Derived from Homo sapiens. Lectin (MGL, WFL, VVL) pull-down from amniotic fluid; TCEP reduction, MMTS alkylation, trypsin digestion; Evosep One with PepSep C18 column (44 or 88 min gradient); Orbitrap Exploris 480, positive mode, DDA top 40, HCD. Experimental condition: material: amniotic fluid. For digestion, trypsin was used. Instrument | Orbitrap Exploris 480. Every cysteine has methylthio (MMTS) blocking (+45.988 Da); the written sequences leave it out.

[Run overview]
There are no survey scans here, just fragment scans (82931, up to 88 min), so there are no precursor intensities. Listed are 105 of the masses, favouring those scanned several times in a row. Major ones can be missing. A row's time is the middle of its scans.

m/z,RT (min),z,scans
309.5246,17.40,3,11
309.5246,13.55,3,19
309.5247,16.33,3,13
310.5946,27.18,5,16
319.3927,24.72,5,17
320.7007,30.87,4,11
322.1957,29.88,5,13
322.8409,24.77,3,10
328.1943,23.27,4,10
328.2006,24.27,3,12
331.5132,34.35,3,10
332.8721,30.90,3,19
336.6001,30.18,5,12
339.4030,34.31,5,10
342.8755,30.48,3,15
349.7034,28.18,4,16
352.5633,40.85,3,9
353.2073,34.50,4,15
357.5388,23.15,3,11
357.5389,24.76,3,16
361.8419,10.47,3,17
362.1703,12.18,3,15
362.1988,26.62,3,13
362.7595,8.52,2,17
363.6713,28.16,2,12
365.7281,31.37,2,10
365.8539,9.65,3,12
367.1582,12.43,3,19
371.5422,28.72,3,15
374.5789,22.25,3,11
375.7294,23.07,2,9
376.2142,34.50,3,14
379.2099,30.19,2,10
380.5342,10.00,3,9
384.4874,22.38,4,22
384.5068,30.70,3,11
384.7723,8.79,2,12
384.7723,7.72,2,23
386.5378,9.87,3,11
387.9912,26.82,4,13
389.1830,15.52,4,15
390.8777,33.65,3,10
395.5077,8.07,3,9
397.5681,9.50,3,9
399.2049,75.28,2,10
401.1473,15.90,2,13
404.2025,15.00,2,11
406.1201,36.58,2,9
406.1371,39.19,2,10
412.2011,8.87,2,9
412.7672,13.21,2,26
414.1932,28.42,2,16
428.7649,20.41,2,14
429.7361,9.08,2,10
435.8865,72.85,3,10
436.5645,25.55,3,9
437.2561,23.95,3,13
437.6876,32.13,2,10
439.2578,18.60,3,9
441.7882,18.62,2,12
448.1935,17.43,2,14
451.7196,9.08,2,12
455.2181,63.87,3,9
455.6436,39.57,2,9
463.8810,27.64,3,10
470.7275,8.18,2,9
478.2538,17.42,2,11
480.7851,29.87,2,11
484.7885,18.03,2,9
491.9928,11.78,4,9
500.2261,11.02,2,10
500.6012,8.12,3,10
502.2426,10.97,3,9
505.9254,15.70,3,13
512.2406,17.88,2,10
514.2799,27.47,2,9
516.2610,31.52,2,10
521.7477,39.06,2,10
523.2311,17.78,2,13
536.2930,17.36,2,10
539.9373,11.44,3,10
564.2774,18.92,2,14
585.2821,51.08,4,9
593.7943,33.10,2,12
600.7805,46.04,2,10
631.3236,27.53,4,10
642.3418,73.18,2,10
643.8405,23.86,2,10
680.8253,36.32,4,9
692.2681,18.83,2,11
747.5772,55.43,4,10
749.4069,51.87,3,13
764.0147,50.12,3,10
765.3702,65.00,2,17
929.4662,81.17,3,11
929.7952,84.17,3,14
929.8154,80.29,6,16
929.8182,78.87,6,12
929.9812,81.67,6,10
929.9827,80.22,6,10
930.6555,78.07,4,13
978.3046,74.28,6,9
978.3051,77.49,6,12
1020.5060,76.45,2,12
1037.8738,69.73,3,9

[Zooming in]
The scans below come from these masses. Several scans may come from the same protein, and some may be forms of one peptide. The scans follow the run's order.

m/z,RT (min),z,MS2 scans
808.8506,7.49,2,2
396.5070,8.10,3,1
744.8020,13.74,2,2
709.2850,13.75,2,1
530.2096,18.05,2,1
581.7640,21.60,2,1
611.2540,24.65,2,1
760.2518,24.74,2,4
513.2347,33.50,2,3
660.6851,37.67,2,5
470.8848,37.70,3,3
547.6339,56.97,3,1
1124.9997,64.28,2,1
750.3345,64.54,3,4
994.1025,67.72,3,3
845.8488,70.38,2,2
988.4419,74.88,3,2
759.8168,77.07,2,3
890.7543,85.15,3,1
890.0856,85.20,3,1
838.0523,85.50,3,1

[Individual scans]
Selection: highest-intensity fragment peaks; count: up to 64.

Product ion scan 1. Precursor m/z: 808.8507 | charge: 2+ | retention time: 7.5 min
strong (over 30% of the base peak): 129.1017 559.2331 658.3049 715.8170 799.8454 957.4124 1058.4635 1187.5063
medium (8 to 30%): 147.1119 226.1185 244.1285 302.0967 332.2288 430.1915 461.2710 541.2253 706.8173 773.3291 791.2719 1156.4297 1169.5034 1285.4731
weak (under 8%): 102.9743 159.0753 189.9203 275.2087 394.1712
Annotation: 147.11 = y1 +K; 275.21 = y2 +K; 332.23 = y3 +G; 461.27 = y4 +E; 957.41 = y8; 1058.46 = y9 +T; 1187.51 = y10 +E; 658.30 = y11^2 +K; 715.82 = y12^2 +D; 773.33 = y13^2 +D; 302.10 = b3 +ADD; 430.19 = b4 +K; 559.23 = b5 +E; 1156.43 = b10; 1285.47 = b11 +E; 129.10 = y1-H2O; 1169.50 = y10-H2O; 706.82 = y12-H2O^2; 541.23 = b5-H2O; 791.27 = b7-H2O; 159.08 = a2; 799.85 = parent-H2O^2; 244.13 = int(DK)
Best match: ADDKETCFAEEGKK (secure)

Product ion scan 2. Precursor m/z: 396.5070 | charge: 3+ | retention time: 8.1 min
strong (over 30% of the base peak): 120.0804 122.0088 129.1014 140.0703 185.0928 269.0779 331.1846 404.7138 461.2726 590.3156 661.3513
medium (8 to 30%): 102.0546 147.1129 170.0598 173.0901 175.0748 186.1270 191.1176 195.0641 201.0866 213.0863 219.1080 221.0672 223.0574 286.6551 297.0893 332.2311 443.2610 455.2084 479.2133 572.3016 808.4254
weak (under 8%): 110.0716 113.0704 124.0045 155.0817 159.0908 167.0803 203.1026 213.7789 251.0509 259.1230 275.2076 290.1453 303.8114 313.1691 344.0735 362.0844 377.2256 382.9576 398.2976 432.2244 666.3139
Against scan 1, the neutral mass is about 429.19 Da lighter. The peaks in common include that scan's y1, y2, y3 and y4.
Annotation: 147.11 = y1 +K; 275.21 = y2 +K; 332.23 = y3 +G; 461.27 = y4 +E; 590.32 = y5 +E; 661.35 = y6 +A; 331.18 = y6^2; 808.43 = y7 +F; 404.71 = y7^2; 479.21 = y8^2 +C; 129.10 = y1-H2O; 443.26 = y4-H2O; 572.30 = y5-H2O; 286.66 = y5-H2O^2; 213.09 = b2-H2O; 362.08 = b3-H2O; 102.05 = a1; 203.10 = a2; 201.09 = int(AE); 223.06 = int(TC-CO); 251.05 = int(TC); 120.08 = imm F
Best match: ETCFAEEGKK (secure)

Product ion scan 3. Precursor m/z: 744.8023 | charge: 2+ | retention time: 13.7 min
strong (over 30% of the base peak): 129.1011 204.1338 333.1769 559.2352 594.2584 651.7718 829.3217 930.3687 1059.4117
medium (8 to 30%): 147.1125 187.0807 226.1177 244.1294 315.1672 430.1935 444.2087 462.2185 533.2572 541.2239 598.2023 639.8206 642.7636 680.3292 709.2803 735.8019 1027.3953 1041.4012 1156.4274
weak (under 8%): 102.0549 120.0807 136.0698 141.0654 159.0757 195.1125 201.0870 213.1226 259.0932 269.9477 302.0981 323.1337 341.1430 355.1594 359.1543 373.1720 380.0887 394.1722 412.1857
Against scan 1, the neutral mass is about 128.10 Da lighter. Recurring here: scan 1's b3, b4, b5, b10 and y1. Moved by the same mass: that scan's y3 to 204.13 (y2 here), y4 to 333.18 (y3 here), y8 to 829.32 (y7 here), y9 to 930.37 (y8 here), y10 to 1059.41 (y9 here).
Annotation: 147.11 = y1 +K; 204.13 = y2 +G; 333.18 = y3 +E; 462.22 = y4 +E; 533.26 = y5 +A; 680.33 = y6 +F; 829.32 = y7 +C; 930.37 = y8 +T; 1059.41 = y9 +E; 594.26 = y10^2 +K; 651.77 = y11^2 +D; 709.28 = y12^2 +D; 302.10 = b3 +ADD; 430.19 = b4 +K; 559.24 = b5 +E; 1027.40 = b9; 1156.43 = b10 +E; 129.10 = y1-H2O; 315.17 = y3-H2O; 444.21 = y4-H2O; 1041.40 = y9-H2O; 642.76 = y11-H2O^2; 412.19 = b4-H2O; 541.22 = b5-H2O; 159.08 = a2; 735.80 = parent-H2O^2; 201.09 = int(AE); 244.13 = int(DK); 259.09 = int(EE); 355.16 = int(DKE-H2O); 359.15 = int(DDK); 373.17 = int(DKE); 102.05 = imm E; 120.08 = imm F
Best match: ADDKETCFAEEGK (secure)

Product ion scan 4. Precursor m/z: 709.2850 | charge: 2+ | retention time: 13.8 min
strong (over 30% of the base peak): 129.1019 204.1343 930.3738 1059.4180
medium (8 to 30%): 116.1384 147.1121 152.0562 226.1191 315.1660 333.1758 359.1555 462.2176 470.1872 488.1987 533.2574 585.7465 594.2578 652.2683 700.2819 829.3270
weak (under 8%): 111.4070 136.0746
Against scan 3, this peptide measures about 71.03 Da lighter. Recurring here: scan 3's y2, y3, y4, y5, y7, y8, y9 and y10^2. Moved by the same mass: that scan's b4 to 359.16 (b3 here), b5 to 488.20 (b4 here).
Annotation: 147.11 = y1 +K; 204.13 = y2 +G; 333.18 = y3 +E; 462.22 = y4 +E; 533.26 = y5 +A; 829.33 = y7 +CF; 930.37 = y8 +T; 1059.42 = y9 +E; 594.26 = y10^2 +K; 359.16 = b3 +DDK; 488.20 = b4 +E; 129.10 = y1-H2O; 315.17 = y3-H2O; 585.75 = y10-NH3^2; 470.19 = b4-H2O; 700.28 = parent-H2O^2
Best match: DDKETCFAEEGK (secure)

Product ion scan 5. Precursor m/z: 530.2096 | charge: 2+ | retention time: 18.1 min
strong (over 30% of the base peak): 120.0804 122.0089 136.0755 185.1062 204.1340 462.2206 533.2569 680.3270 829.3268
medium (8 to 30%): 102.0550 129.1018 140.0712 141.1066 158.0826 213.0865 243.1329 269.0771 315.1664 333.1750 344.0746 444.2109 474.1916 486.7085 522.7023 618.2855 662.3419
Against scan 2, the neutral mass is about 128.09 Da lighter. Shifted by that mass: scan 2's y3 to 204.13 (y2 here), y4 to 333.18 (y3 here), y5 to 462.22 (y4 here), y6 to 533.26 (y5 here), y7 to 680.33 (y6 here).
Annotation: 204.13 = y2 +GK; 333.18 = y3 +E; 462.22 = y4 +E; 533.26 = y5 +A; 680.33 = y6 +F; 829.33 = y7 +C; 129.10 = y1-H2O; 315.17 = y3-H2O; 444.21 = y4-H2O; 213.09 = b2-H2O; 102.06 = a1; 120.08 = imm F
Best match: ETCFAEEGK (secure)

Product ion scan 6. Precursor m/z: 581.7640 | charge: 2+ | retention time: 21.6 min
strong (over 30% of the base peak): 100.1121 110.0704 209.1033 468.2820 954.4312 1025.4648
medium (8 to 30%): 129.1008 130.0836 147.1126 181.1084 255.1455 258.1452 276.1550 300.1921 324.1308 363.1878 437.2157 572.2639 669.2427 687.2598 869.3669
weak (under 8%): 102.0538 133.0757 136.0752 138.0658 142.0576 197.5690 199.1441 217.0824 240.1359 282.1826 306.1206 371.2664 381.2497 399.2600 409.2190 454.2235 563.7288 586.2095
Annotation: 147.11 = y1 +K; 276.16 = y2 +E; 363.19 = y3 +S; 954.43 = y8; 1025.46 = y9 +A; 209.10 = b2 +HA; 324.13 = b3 +D; 437.22 = b4 +I; 586.21 = b5 +C; 687.26 = b6 +T; 129.10 = y1-H2O; 258.15 = y2-H2O; 306.12 = b3-H2O; 669.24 = b6-H2O; 869.37 = b8-H2O; 181.11 = a2; 409.22 = a4; 217.08 = int(SE); 102.05 = imm E; 110.07 = imm H
Best match: HADICTLSEK (secure)

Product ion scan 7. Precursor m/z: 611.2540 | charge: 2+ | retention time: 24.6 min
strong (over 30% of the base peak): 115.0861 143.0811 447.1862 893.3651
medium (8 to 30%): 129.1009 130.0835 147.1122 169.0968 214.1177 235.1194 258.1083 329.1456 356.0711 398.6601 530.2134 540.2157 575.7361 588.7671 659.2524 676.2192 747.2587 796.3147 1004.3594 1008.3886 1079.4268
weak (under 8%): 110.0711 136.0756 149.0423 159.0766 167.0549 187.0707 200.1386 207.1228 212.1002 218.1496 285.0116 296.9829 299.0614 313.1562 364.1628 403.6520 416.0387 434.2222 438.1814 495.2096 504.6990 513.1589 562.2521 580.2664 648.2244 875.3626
Annotation: 147.11 = y1 +K; 218.15 = y2 +A; 530.21 = y4 +CY; 659.25 = y5 +E; 796.31 = y6 +H; 398.66 = y6^2; 893.37 = y7 +P; 447.19 = y7^2; 1008.39 = y8 +D; 504.70 = y8^2; 1079.43 = y9 +A; 540.22 = y9^2; 575.74 = y10^2 +A; 143.08 = b2 +AA; 214.12 = b3 +A; 329.15 = b4 +D; 1004.36 = b9; 129.10 = y1-H2O; 200.14 = y2-H2O; 438.18 = y7-H2O^2; 115.09 = a2; 159.08 = int(AD-CO); 187.07 = int(AD); 207.12 = int(PH-CO); 235.12 = int(PH); 258.11 = int(AAD); 364.16 = int(PHE); 513.16 = int(PHEC); 676.22 = int(PHECY); 747.26 = int(PHECYA); 110.07 = imm H; 136.08 = imm Y
Best match: AAADPHECYAK (secure)

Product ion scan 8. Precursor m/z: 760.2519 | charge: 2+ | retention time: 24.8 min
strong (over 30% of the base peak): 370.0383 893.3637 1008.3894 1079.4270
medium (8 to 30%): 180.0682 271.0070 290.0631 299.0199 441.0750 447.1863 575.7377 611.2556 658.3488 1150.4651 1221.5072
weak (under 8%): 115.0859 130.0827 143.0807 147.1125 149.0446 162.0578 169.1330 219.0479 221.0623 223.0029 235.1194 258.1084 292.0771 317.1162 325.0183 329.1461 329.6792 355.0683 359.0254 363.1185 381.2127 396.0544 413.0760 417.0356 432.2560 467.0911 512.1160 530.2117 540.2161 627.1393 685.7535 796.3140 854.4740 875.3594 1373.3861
Compared with scan 7, the neutral mass is about 298.00 Da heavier. Shared peaks include scan 7's y4, y6, y7, y7^2, y8, y9, y9^2 and y10^2. Moved by the same mass: scan 7's b2 to 441.08 (b4 here), b3 to 512.12 (b5 here), b4 to 627.14 (b6 here).
Annotation: 147.11 = y1 +K; 381.21 = y3 +YA; 530.21 = y4 +C; 796.31 = y6 +HE; 893.36 = y7 +P; 447.19 = y7^2; 1008.39 = y8 +D; 1079.43 = y9 +A; 540.22 = y9^2; 1150.47 = y10 +A; 575.74 = y10^2; 1221.51 = y11 +A; 611.26 = y11^2; 685.75 = y12^2 +C; 370.04 = b3 +CCA; 441.08 = b4 +A; 512.12 = b5 +A; 627.14 = b6 +D; 1373.39 = b12; 875.36 = y7-H2O; 271.01 = a2; 115.09 = int(AA-CO); 143.08 = int(AA); 235.12 = int(PH); 258.11 = int(AAD); 292.08 = int(CAA); 329.15 = int(AAAD); 363.12 = int(CAAA)
Best match: CCAAADPHECYAK (secure)

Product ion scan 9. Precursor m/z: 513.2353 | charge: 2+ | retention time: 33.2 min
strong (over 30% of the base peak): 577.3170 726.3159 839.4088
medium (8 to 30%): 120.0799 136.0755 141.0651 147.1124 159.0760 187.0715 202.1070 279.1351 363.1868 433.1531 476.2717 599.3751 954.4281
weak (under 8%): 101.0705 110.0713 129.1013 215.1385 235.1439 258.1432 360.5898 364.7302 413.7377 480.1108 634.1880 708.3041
Relative to scan 6, the neutral mass is about 137.06 Da lighter. The peaks in common include scan 6's y1, y3 and y8. Moved by the same mass: scan 6's b3 to 187.07 (b2 here).
Annotation: 147.11 = y1 +K; 363.19 = y3 +SE; 476.27 = y4 +L; 577.32 = y5 +T; 726.32 = y6 +C; 839.41 = y7 +I; 954.43 = y8 +D; 187.07 = b2 +AD; 129.10 = y1-H2O; 258.14 = y2-H2O; 708.30 = y6-H2O; 159.08 = a2; 215.14 = int(TL)
Best match: ADICTLSEK (secure)

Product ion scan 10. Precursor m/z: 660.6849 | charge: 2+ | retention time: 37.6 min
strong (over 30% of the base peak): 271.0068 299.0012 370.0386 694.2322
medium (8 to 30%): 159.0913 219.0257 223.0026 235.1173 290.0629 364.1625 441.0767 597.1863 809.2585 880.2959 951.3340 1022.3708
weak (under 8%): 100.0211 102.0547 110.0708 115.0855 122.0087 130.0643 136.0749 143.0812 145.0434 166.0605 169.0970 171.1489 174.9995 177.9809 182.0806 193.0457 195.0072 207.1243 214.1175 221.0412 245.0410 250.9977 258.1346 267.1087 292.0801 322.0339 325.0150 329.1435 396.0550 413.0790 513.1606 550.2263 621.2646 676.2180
Compared with scan 8, this peptide measures about 199.13 Da lighter. Shared peaks include that scan's b3 and b4. Moved by the same mass: scan 8's y3 to 182.08 (y1 here), y7 to 694.23 (y5 here), y8 to 809.26 (y6 here), y9 to 880.30 (y7 here), y10 to 951.33 (y8 here).
Annotation: 182.08 = y1 +Y; 694.23 = y5; 809.26 = y6 +D; 880.30 = y7 +A; 951.33 = y8 +A; 1022.37 = y9 +A; 299.00 = b2 +CC; 370.04 = b3 +A; 441.08 = b4 +A; 676.22 = y5-H2O; 122.01 = a1; 271.01 = a2; 413.08 = a4; 115.09 = int(AA-CO); 143.08 = int(AA); 193.05 = int(CA-CO); 207.12 = int(PH-CO); 214.12 = int(AAA); 221.04 = int(CA); 235.12 = int(PH); 267.11 = int(HE); 292.08 = int(CAA); 329.14 = int(AAAD); 364.16 = int(PHE); 513.16 = int(PHEC); 102.05 = imm E; 110.07 = imm H; 136.07 = imm Y
Best match: CCAAADPHECY (secure)

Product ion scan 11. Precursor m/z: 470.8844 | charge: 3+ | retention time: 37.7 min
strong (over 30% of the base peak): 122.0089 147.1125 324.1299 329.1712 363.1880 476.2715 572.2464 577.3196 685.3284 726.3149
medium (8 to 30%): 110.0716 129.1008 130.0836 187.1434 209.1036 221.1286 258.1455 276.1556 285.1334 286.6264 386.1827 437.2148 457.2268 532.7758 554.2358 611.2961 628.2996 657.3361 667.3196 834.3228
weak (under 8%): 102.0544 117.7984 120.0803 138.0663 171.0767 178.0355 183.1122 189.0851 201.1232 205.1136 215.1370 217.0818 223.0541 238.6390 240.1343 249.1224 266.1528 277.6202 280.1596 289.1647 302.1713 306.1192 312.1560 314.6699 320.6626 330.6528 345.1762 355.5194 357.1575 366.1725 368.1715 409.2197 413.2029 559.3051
Relative to scan 6, the neutral mass is about 248.12 Da heavier. Shared peaks include scan 6's y1, y2 and y3. Moved by the same mass: that scan's b3 to 572.25 (b5 here), b4 to 685.33 (b6 here), b5 to 834.32 (b7 here).
Annotation: 147.11 = y1 +K; 276.16 = y2 +E; 363.19 = y3 +S; 476.27 = y4 +L; 238.64 = y4^2; 577.32 = y5 +T; 289.16 = y5^2; 726.31 = y6 +C; 249.12 = b2 +TF; 386.18 = b3 +H; 572.25 = b5 +AD; 286.63 = b5^2; 685.33 = b6 +I; 834.32 = b7 +C; 129.10 = y1-H2O; 258.15 = y2-H2O; 345.18 = y3-H2O; 559.31 = y5-H2O; 280.16 = y5-H2O^2; 368.17 = b3-H2O; 554.24 = b5-H2O; 277.62 = b5-H2O^2; 667.32 = b6-H2O; 221.13 = a2; 657.34 = a6; 183.11 = int(LS-H2O); 187.14 = int(TL-CO); 189.09 = int(SE-CO); 201.12 = int(LS); 209.10 = int(HA); 215.14 = int(TL); 217.08 = int(SE); 285.13 = int(FH); 302.17 = int(TLS); 324.13 = int(HAD); 437.21 = int(HADI); 102.05 = imm E; 110.07 = imm H; 120.08 = imm F
Best match: TFHADICTLSEK (secure)

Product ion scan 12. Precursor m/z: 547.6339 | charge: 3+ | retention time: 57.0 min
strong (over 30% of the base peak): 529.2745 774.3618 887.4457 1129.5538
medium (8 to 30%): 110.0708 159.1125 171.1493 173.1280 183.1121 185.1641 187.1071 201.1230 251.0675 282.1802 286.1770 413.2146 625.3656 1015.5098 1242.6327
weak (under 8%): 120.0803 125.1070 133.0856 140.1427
Annotation: 413.21 = y3 +HEK; 625.37 = y5 +VL; 774.36 = y6 +C; 887.45 = y7 +L; 1015.51 = y8 +Q; 1129.55 = y9 +N; 1242.63 = y10 +L; 201.12 = b2 +LS; 183.11 = b2-H2O; 282.18 = b3-H2O; 173.13 = a2; 159.11 = int(SV-CO); 187.11 = int(SV); 286.18 = int(SVV); 110.07 = imm H
Best match: LSVVLNQLCVLHEK (secure)

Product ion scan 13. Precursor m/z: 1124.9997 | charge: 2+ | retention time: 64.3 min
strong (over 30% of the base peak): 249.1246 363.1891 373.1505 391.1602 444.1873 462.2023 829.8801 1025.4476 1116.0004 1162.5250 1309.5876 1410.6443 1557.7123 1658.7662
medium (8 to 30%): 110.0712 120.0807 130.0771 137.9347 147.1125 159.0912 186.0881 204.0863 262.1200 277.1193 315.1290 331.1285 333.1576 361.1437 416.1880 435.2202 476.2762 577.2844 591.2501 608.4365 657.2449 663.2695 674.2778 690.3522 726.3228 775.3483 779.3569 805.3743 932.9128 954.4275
Against scan 11, this peptide measures about 838.35 Da heavier. The peaks in common include that scan's y1, y3, y4 and y6.
Annotation: 147.11 = y1 +K; 363.19 = y3 +SE; 476.28 = y4 +L; 726.32 = y6 +CT; 954.43 = y8 +DI; 1025.45 = y9 +A; 1162.53 = y10 +H; 1309.59 = y11 +F; 1410.64 = y12 +T; 1557.71 = y13 +F; 779.36 = y13^2; 1658.77 = y14 +T; 829.88 = y14^2; 277.12 = b2 +EF; 391.16 = b3 +N; 462.20 = b4 +A; 591.25 = b5 +E; 373.15 = b3-H2O; 444.19 = b4-H2O; 674.28 = b6-H2O; 249.12 = a2; 1116.00 = parent-H2O^2; 186.09 = int(NA); 262.12 = int(FN); 315.13 = int(NAE); 333.16 = int(FNA); 110.07 = imm H; 120.08 = imm F
Best match: EFNAETFTFHADICTLSEK (secure)

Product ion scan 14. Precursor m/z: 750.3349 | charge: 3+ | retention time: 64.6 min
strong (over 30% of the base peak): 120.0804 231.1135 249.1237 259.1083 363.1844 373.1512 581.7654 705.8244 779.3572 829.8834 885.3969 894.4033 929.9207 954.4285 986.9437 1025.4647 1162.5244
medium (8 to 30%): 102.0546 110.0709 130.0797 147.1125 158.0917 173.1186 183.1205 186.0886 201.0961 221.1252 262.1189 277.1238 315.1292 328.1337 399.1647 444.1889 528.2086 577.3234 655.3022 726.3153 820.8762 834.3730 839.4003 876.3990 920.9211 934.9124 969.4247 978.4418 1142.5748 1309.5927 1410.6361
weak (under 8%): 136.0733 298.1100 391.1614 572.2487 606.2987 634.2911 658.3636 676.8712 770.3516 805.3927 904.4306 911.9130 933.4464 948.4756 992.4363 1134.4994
Same neutral mass as scan 13, in a different charge state and at about the same time. Recurring here: that scan's y6, y8, y9, y10, y11, y12, y13^2 and y14^2.
Annotation: 147.11 = y1 +K; 363.18 = y3 +SE; 577.32 = y5 +TL; 726.32 = y6 +C; 839.40 = y7 +I; 954.43 = y8 +D; 1025.46 = y9 +A; 1162.52 = y10 +H; 581.77 = y10^2; 1309.59 = y11 +F; 655.30 = y11^2; 1410.64 = y12 +T; 705.82 = y12^2; 779.36 = y13^2 +F; 829.88 = y14^2 +T; 894.40 = y15^2 +E; 929.92 = y16^2 +A; 986.94 = y17^2 +N; 391.16 = b3 +EFN; 770.35 = y13-H2O^2; 820.88 = y14-H2O^2; 885.40 = y15-H2O^2; 920.92 = y16-H2O^2; 259.11 = b2-H2O; 373.15 = b3-H2O; 444.19 = b4-H2O; 102.05 = a1; 249.12 = a2; 158.09 = int(NA-CO); 186.09 = int(NA); 262.12 = int(FN); 315.13 = int(NAE); 110.07 = imm H; 120.08 = imm F
Best match: EFNAETFTFHADICTLSEK (secure)

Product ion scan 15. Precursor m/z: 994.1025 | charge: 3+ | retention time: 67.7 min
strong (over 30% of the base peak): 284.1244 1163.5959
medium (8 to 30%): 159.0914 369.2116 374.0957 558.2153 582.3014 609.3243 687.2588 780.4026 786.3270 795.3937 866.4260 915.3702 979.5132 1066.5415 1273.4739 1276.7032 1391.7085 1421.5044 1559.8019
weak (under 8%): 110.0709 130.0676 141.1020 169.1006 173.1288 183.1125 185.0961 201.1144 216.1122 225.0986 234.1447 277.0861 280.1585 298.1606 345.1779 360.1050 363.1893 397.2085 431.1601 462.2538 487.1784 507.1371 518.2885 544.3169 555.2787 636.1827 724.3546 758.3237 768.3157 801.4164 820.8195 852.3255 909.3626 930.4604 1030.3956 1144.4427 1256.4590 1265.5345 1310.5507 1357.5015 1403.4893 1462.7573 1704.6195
Annotation: 234.14 = y2 +SK; 363.19 = y3 +E; 462.25 = y4 +V; 609.32 = y5 +F; 724.35 = y6 +D; 795.39 = y7 +A; 866.43 = y8 +A; 979.51 = y9 +L; 1066.54 = y10 +S; 1163.60 = y11 +P; 582.30 = y11^2; 1391.71 = y13 +DL; 1462.76 = y14 +A; 1559.80 = y15 +P; 780.40 = y15^2; 225.10 = b2 +SH; 374.10 = b3 +C; 487.18 = b4 +I; 558.22 = b5 +A; 687.26 = b6 +E; 786.33 = b7 +V; 915.37 = b8 +E; 1030.40 = b9 +N[+0.9840]; 1421.50 = b12 +DEM[+15.9949]; 1704.62 = b15 +PAD; 909.36 = b16^2 +L; 345.18 = y3-H2O; 768.32 = b7-H2O; 1256.46 = b11-H2O; 1357.50 = b12-CH4SO; 1403.49 = b12-H2O; 277.09 = int(EM[+15.9949]); 284.12 = int(PAD); 360.11 = int(EN[+0.9840]D); 369.21 = int(PSLA); 397.21 = int(PADL); 431.16 = int(M[+15.9949]PAD); 507.14 = int(N[+0.9840]DEM[+15.9949]); 555.28 = int(PSLAAD); 110.07 = imm H
Best match: SHCIAEVEN[+0.9840]DEM[+15.9949]PADLPSLAADFVESK (probable)

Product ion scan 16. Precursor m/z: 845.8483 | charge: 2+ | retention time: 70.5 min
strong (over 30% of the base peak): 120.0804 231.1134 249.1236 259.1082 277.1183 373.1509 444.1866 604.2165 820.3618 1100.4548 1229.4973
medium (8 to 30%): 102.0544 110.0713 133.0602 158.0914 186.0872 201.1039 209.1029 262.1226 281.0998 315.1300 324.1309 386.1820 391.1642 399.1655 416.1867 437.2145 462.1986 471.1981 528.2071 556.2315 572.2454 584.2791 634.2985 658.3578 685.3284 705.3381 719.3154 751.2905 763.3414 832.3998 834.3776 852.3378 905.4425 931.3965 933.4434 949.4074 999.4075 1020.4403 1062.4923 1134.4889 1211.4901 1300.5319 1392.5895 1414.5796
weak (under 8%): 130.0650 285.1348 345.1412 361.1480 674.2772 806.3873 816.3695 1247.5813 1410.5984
Against scan 14, the neutral mass is about 558.30 Da lighter. Shared peaks include that scan's b3. Moved by the same mass: scan 14's y7 to 281.10 (y2 here), y10 to 604.22 (y5 here), y11 to 751.29 (y6 here), y12 to 852.34 (y7 here).
Annotation: 281.10 = y2 +IC; 604.22 = y5 +HAD; 751.29 = y6 +F; 852.34 = y7 +T; 999.41 = y8 +F; 1100.45 = y9 +T; 1229.50 = y10 +E; 1300.53 = y11 +A; 1414.58 = y12 +N; 277.12 = b2 +EF; 391.16 = b3 +N; 462.20 = b4 +A; 1410.60 = b12; 1211.49 = y10-H2O; 259.11 = b2-H2O; 373.15 = b3-H2O; 444.19 = b4-H2O; 674.28 = b6-H2O; 1392.59 = b12-H2O; 102.05 = a1; 249.12 = a2; 158.09 = int(NA-CO); 186.09 = int(NA); 209.10 = int(HA); 285.13 = int(FH); 315.13 = int(NAE); 324.13 = int(HAD); 386.18 = int(TFH); 437.21 = int(HADI); 471.20 = int(FHAD); 110.07 = imm H; 120.08 = imm F
Best match: EFNAETFTFHADIC (secure)

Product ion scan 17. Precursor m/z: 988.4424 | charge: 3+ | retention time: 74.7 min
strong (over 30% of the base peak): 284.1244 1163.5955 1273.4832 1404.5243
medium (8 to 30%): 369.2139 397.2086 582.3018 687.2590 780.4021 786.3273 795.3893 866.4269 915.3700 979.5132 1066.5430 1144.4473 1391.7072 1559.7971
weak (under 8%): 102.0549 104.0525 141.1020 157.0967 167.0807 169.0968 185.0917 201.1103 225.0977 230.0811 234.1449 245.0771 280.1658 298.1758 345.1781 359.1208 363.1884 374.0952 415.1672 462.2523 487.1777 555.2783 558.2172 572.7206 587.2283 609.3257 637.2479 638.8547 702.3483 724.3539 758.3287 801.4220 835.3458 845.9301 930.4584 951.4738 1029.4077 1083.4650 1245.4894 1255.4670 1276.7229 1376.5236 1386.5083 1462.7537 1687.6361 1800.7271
Compared with scan 15, the neutral mass is about 16.98 Da lighter. The peaks in common include that scan's y9, y10, y11, y11^2, y13, y14, y15 and y15^2. Shifted by that mass: scan 15's b12 to 1404.52, b15 to 1687.64.
Annotation: 234.14 = y2 +SK; 363.19 = y3 +E; 462.25 = y4 +V; 609.33 = y5 +F; 724.35 = y6 +D; 795.39 = y7 +A; 866.43 = y8 +A; 979.51 = y9 +L; 1066.54 = y10 +S; 1163.60 = y11 +P; 582.30 = y11^2; 1391.71 = y13 +DL; 1462.75 = y14 +A; 1559.80 = y15 +P; 780.40 = y15^2; 845.93 = y16^2 +M; 225.10 = b2 +SH; 374.10 = b3 +C; 487.18 = b4 +I; 558.22 = b5 +A; 687.26 = b6 +E; 786.33 = b7 +V; 915.37 = b8 +E; 1029.41 = b9 +N; 1144.45 = b10 +D; 572.72 = b10^2; 1273.48 = b11 +E; 637.25 = b11^2; 1404.52 = b12 +M; 1687.64 = b15 +PAD; 1800.73 = b16 +L; 345.18 = y3-H2O; 1255.47 = b11-H2O; 1386.51 = b12-H2O; 758.33 = a7; 1245.49 = a11; 1376.52 = a12; 141.10 = int(PA-CO); 157.10 = int(PS-CO); 167.08 = int(PS-H2O); 169.10 = int(PA); 185.09 = int(PS); 245.08 = int(DE); 280.17 = int(LPS-H2O); 284.12 = int(PAD); 298.18 = int(LPS); 359.12 = int(END); 369.21 = int(PSLA); 397.21 = int(PADL); 415.17 = int(MPAD); 555.28 = int(PSLAAD); 102.05 = imm E; 104.05 = imm M
Best match: SHCIAEVENDEMPADLPSLAADFVESK (secure)

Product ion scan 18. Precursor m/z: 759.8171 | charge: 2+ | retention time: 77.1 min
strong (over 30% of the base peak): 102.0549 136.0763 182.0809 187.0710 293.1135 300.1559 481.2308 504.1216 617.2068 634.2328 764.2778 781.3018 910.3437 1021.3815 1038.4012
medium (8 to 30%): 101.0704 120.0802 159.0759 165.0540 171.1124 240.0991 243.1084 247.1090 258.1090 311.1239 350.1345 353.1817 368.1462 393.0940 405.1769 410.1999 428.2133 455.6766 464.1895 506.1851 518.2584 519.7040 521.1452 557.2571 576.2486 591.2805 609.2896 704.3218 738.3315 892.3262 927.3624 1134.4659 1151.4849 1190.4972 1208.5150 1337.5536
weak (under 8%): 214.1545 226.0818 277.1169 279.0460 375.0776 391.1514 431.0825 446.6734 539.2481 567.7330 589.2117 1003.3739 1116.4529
Annotation: 182.08 = y1 +Y; 311.12 = y2 +E; 368.15 = y3 +G; 481.23 = y4 +L; 609.29 = y5 +Q; 738.33 = y6 +E; 243.11 = b2 +QN; 521.15 = b4 +CE; 634.23 = b5 +L; 781.30 = b6 +F; 910.34 = b7 +E; 1038.40 = b8 +Q; 1151.48 = b9 +L; 1208.52 = b10 +G; 1337.55 = b11 +E; 293.11 = y2-H2O; 350.13 = y3-H2O; 591.28 = y5-H2O; 226.08 = b2-NH3; 375.08 = b3-NH3; 504.12 = b4-NH3; 617.21 = b5-NH3; 764.28 = b6-NH3; 892.33 = b7-H2O; 1021.38 = b8-NH3; 1134.47 = b9-NH3; 1190.50 = b10-H2O; 101.07 = a1; 159.08 = int(GE-CO); 171.11 = int(LG); 187.07 = int(GE); 240.10 = int(EQ-H2O); 258.11 = int(EQ); 277.12 = int(FE); 279.05 = int(CE); 300.16 = int(LGE); 405.18 = int(FEQ); 428.21 = int(EQLG); 518.26 = int(LFEQ); 102.05 = imm E; 120.08 = imm F; 136.08 = imm Y
Best match: QNCELFEQLGEY (secure)

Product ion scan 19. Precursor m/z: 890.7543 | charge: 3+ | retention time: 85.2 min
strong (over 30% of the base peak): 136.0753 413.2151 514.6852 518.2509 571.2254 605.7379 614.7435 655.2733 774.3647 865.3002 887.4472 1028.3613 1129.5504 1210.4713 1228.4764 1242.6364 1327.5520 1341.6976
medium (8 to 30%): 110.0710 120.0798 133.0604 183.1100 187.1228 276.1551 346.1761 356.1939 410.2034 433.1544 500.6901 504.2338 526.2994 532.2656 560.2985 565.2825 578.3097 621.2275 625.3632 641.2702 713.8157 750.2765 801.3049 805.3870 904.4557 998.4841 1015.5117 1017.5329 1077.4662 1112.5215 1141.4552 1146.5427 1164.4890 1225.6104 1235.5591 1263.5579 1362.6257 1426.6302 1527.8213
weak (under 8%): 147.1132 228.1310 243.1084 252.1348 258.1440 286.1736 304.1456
Annotation: 147.11 = y1 +K; 276.16 = y2 +E; 413.22 = y3 +H; 526.30 = y4 +L; 625.36 = y5 +V; 774.36 = y6 +C; 887.45 = y7 +L; 1015.51 = y8 +Q; 1129.55 = y9 +N; 565.28 = y9^2; 1242.64 = y10 +L; 1341.70 = y11 +V; 1527.82 = y13 +SV; 304.15 = b2 +RM[+15.9949]; 621.23 = b5 +PCA; 750.28 = b6 +E; 865.30 = b7 +D; 433.15 = b7^2; 1028.36 = b8 +Y; 514.69 = b8^2; 1141.46 = b9 +L; 571.23 = b9^2; 1228.48 = b10 +S; 614.74 = b10^2; 1327.55 = b11 +V; 1426.63 = b12 +V; 713.82 = b12^2; 258.14 = y2-H2O; 998.48 = y8-NH3; 1112.52 = y9-NH3; 1225.61 = y10-NH3; 801.30 = b7-CH4SO; 1164.49 = b10-CH4SO; 1210.47 = b10-H2O; 605.74 = b10-H2O^2; 1263.56 = b11-CH4SO; 655.27 = b11-H2O^2; 1362.63 = b12-CH4SO; 243.11 = int(NQ); 356.19 = int(LNQ); 110.07 = imm H; 136.08 = imm Y
Best match: RM[+15.9949]PCAEDYLSVVLNQLCVLHEK at M+2 (secure)

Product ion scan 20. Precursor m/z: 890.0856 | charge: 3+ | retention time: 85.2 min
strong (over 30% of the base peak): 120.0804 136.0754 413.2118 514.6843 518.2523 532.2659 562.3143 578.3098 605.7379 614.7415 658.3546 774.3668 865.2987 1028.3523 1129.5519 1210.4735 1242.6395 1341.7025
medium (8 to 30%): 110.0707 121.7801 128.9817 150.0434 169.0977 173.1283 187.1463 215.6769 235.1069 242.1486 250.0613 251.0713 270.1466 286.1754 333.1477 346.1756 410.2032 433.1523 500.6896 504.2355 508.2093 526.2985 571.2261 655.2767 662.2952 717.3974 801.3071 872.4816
Relative to scan 12, this peptide measures about 1027.36 Da heavier. The peaks in common include that scan's y3, y6, y9 and y10.
Annotation: 413.21 = y3 +HEK; 526.30 = y4 +L; 774.37 = y6 +CV; 1129.55 = y9 +NQL; 1242.64 = y10 +L; 1341.70 = y11 +V; 865.30 = b7; 433.15 = b7^2; 1028.35 = b8 +Y; 514.68 = b8^2; 571.23 = b9^2 +L; 614.74 = b10^2 +S; 1210.47 = b10-H2O; 605.74 = b10-H2O^2; 655.28 = b11-H2O^2; 242.15 = int(QL); 286.18 = int(SVV); 110.07 = imm H; 136.08 = imm Y
Best match: RM[+15.9949]PCAEDYLSVVLNQLCVLHEK (probable)

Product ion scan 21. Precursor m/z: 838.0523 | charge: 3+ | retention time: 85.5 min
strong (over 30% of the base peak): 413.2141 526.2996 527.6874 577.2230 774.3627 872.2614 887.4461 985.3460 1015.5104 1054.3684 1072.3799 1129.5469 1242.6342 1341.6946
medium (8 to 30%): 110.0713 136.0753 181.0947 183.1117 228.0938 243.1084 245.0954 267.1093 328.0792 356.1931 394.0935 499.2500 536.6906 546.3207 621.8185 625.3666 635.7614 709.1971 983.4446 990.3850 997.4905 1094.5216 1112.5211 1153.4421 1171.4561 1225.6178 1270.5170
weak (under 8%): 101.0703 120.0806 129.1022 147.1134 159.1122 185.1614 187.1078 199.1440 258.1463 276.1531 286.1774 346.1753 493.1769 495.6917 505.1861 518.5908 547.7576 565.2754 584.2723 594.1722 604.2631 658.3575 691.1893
Compared with scan 20, this peptide measures about 156.10 Da lighter. The peaks in common include that scan's y3, y4, y6, y9, y10 and y11. Moved by the same mass: that scan's b7 to 709.20 (b6 here), b8 to 872.26 (b7 here).
Annotation: 147.11 = y1 +K; 276.15 = y2 +E; 413.21 = y3 +H; 526.30 = y4 +L; 625.37 = y5 +V; 774.36 = y6 +C; 887.45 = y7 +L; 1015.51 = y8 +Q; 1129.55 = y9 +N; 565.28 = y9^2; 1242.63 = y10 +L; 621.82 = y10^2; 1341.69 = y11 +V; 245.10 = b2 +M[+15.9949]P; 394.09 = b3 +C; 594.17 = b5 +AE; 709.20 = b6 +D; 872.26 = b7 +Y; 985.35 = b8 +L; 1072.38 = b9 +S; 1171.46 = b10 +V; 1270.52 = b11 +V; 129.10 = y1-H2O; 258.15 = y2-H2O; 997.49 = y8-H2O; 499.25 = y8-H2O^2; 1112.52 = y9-NH3; 1225.62 = y10-NH3; 691.19 = b6-H2O; 1054.37 = b9-H2O; 1153.44 = b10-H2O; 159.11 = int(SV-CO); 187.11 = int(SV); 199.14 = int(VV); 243.11 = int(NQ); 267.11 = int(HE); 286.18 = int(SVV); 356.19 = int(LNQ); 505.19 = int(NQLC); 101.07 = imm Q; 110.07 = imm H; 136.08 = imm Y
Best match: M[+15.9949]PCAEDYLSVVLNQLCVLHEK (favoured); or PM[+15.9949]CAEDYLSVVLNQLCVLHEK (outside chance)
These differ by one swap of neighbours.

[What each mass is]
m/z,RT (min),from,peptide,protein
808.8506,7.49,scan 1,ADDKETCFAEEGKK,ALB
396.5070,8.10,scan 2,ETCFAEEGKK,ALB
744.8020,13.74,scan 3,ADDKETCFAEEGK,ALB
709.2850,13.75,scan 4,DDKETCFAEEGK,ALB
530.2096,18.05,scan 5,ETCFAEEGK,ALB
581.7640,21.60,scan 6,HADICTLSEK,ALB
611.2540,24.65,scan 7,AAADPHECYAK,ALB
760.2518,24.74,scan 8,CCAAADPHECYAK,ALB
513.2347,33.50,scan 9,ADICTLSEK,ALB
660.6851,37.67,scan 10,CCAAADPHECY,ALB
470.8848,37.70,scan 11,TFHADICTLSEK,ALB
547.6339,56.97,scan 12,LSVVLNQLCVLHEK,ALB
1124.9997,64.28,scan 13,EFNAETFTFHADICTLSEK,ALB
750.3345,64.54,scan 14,EFNAETFTFHADICTLSEK,ALB
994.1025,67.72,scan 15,SHCIAEVEN[+0.9840]DEM[+15.9949]PADLPSLAADFVESK,ALB
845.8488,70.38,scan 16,EFNAETFTFHADIC,ALB
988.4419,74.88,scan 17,SHCIAEVENDEMPADLPSLAADFVESK,ALB
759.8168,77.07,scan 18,QNCELFEQLGEY,ALB
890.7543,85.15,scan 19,RM[+15.9949]PCAEDYLSVVLNQLCVLHEK at M+2,ALB
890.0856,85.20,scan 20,RM[+15.9949]PCAEDYLSVVLNQLCVLHEK,ALB
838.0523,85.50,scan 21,M[+15.9949]PCAEDYLSVVLNQLCVLHEK (uncertain),"ALB, if the peptide is right"

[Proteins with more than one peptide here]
- Scans 1, 2, 3, 4, 5, 6, 7, 8, 9, 10, 11, 12, 13, 14, 15, 16, 17, 18, 19 and 20: 17 peptides of Albumin (ALB, P02768). These scans cover residues 311-337, 384-396, 414-425, 469-490, 525-543 and 585-598 of its 609 residues. Scan 21 may belong here too.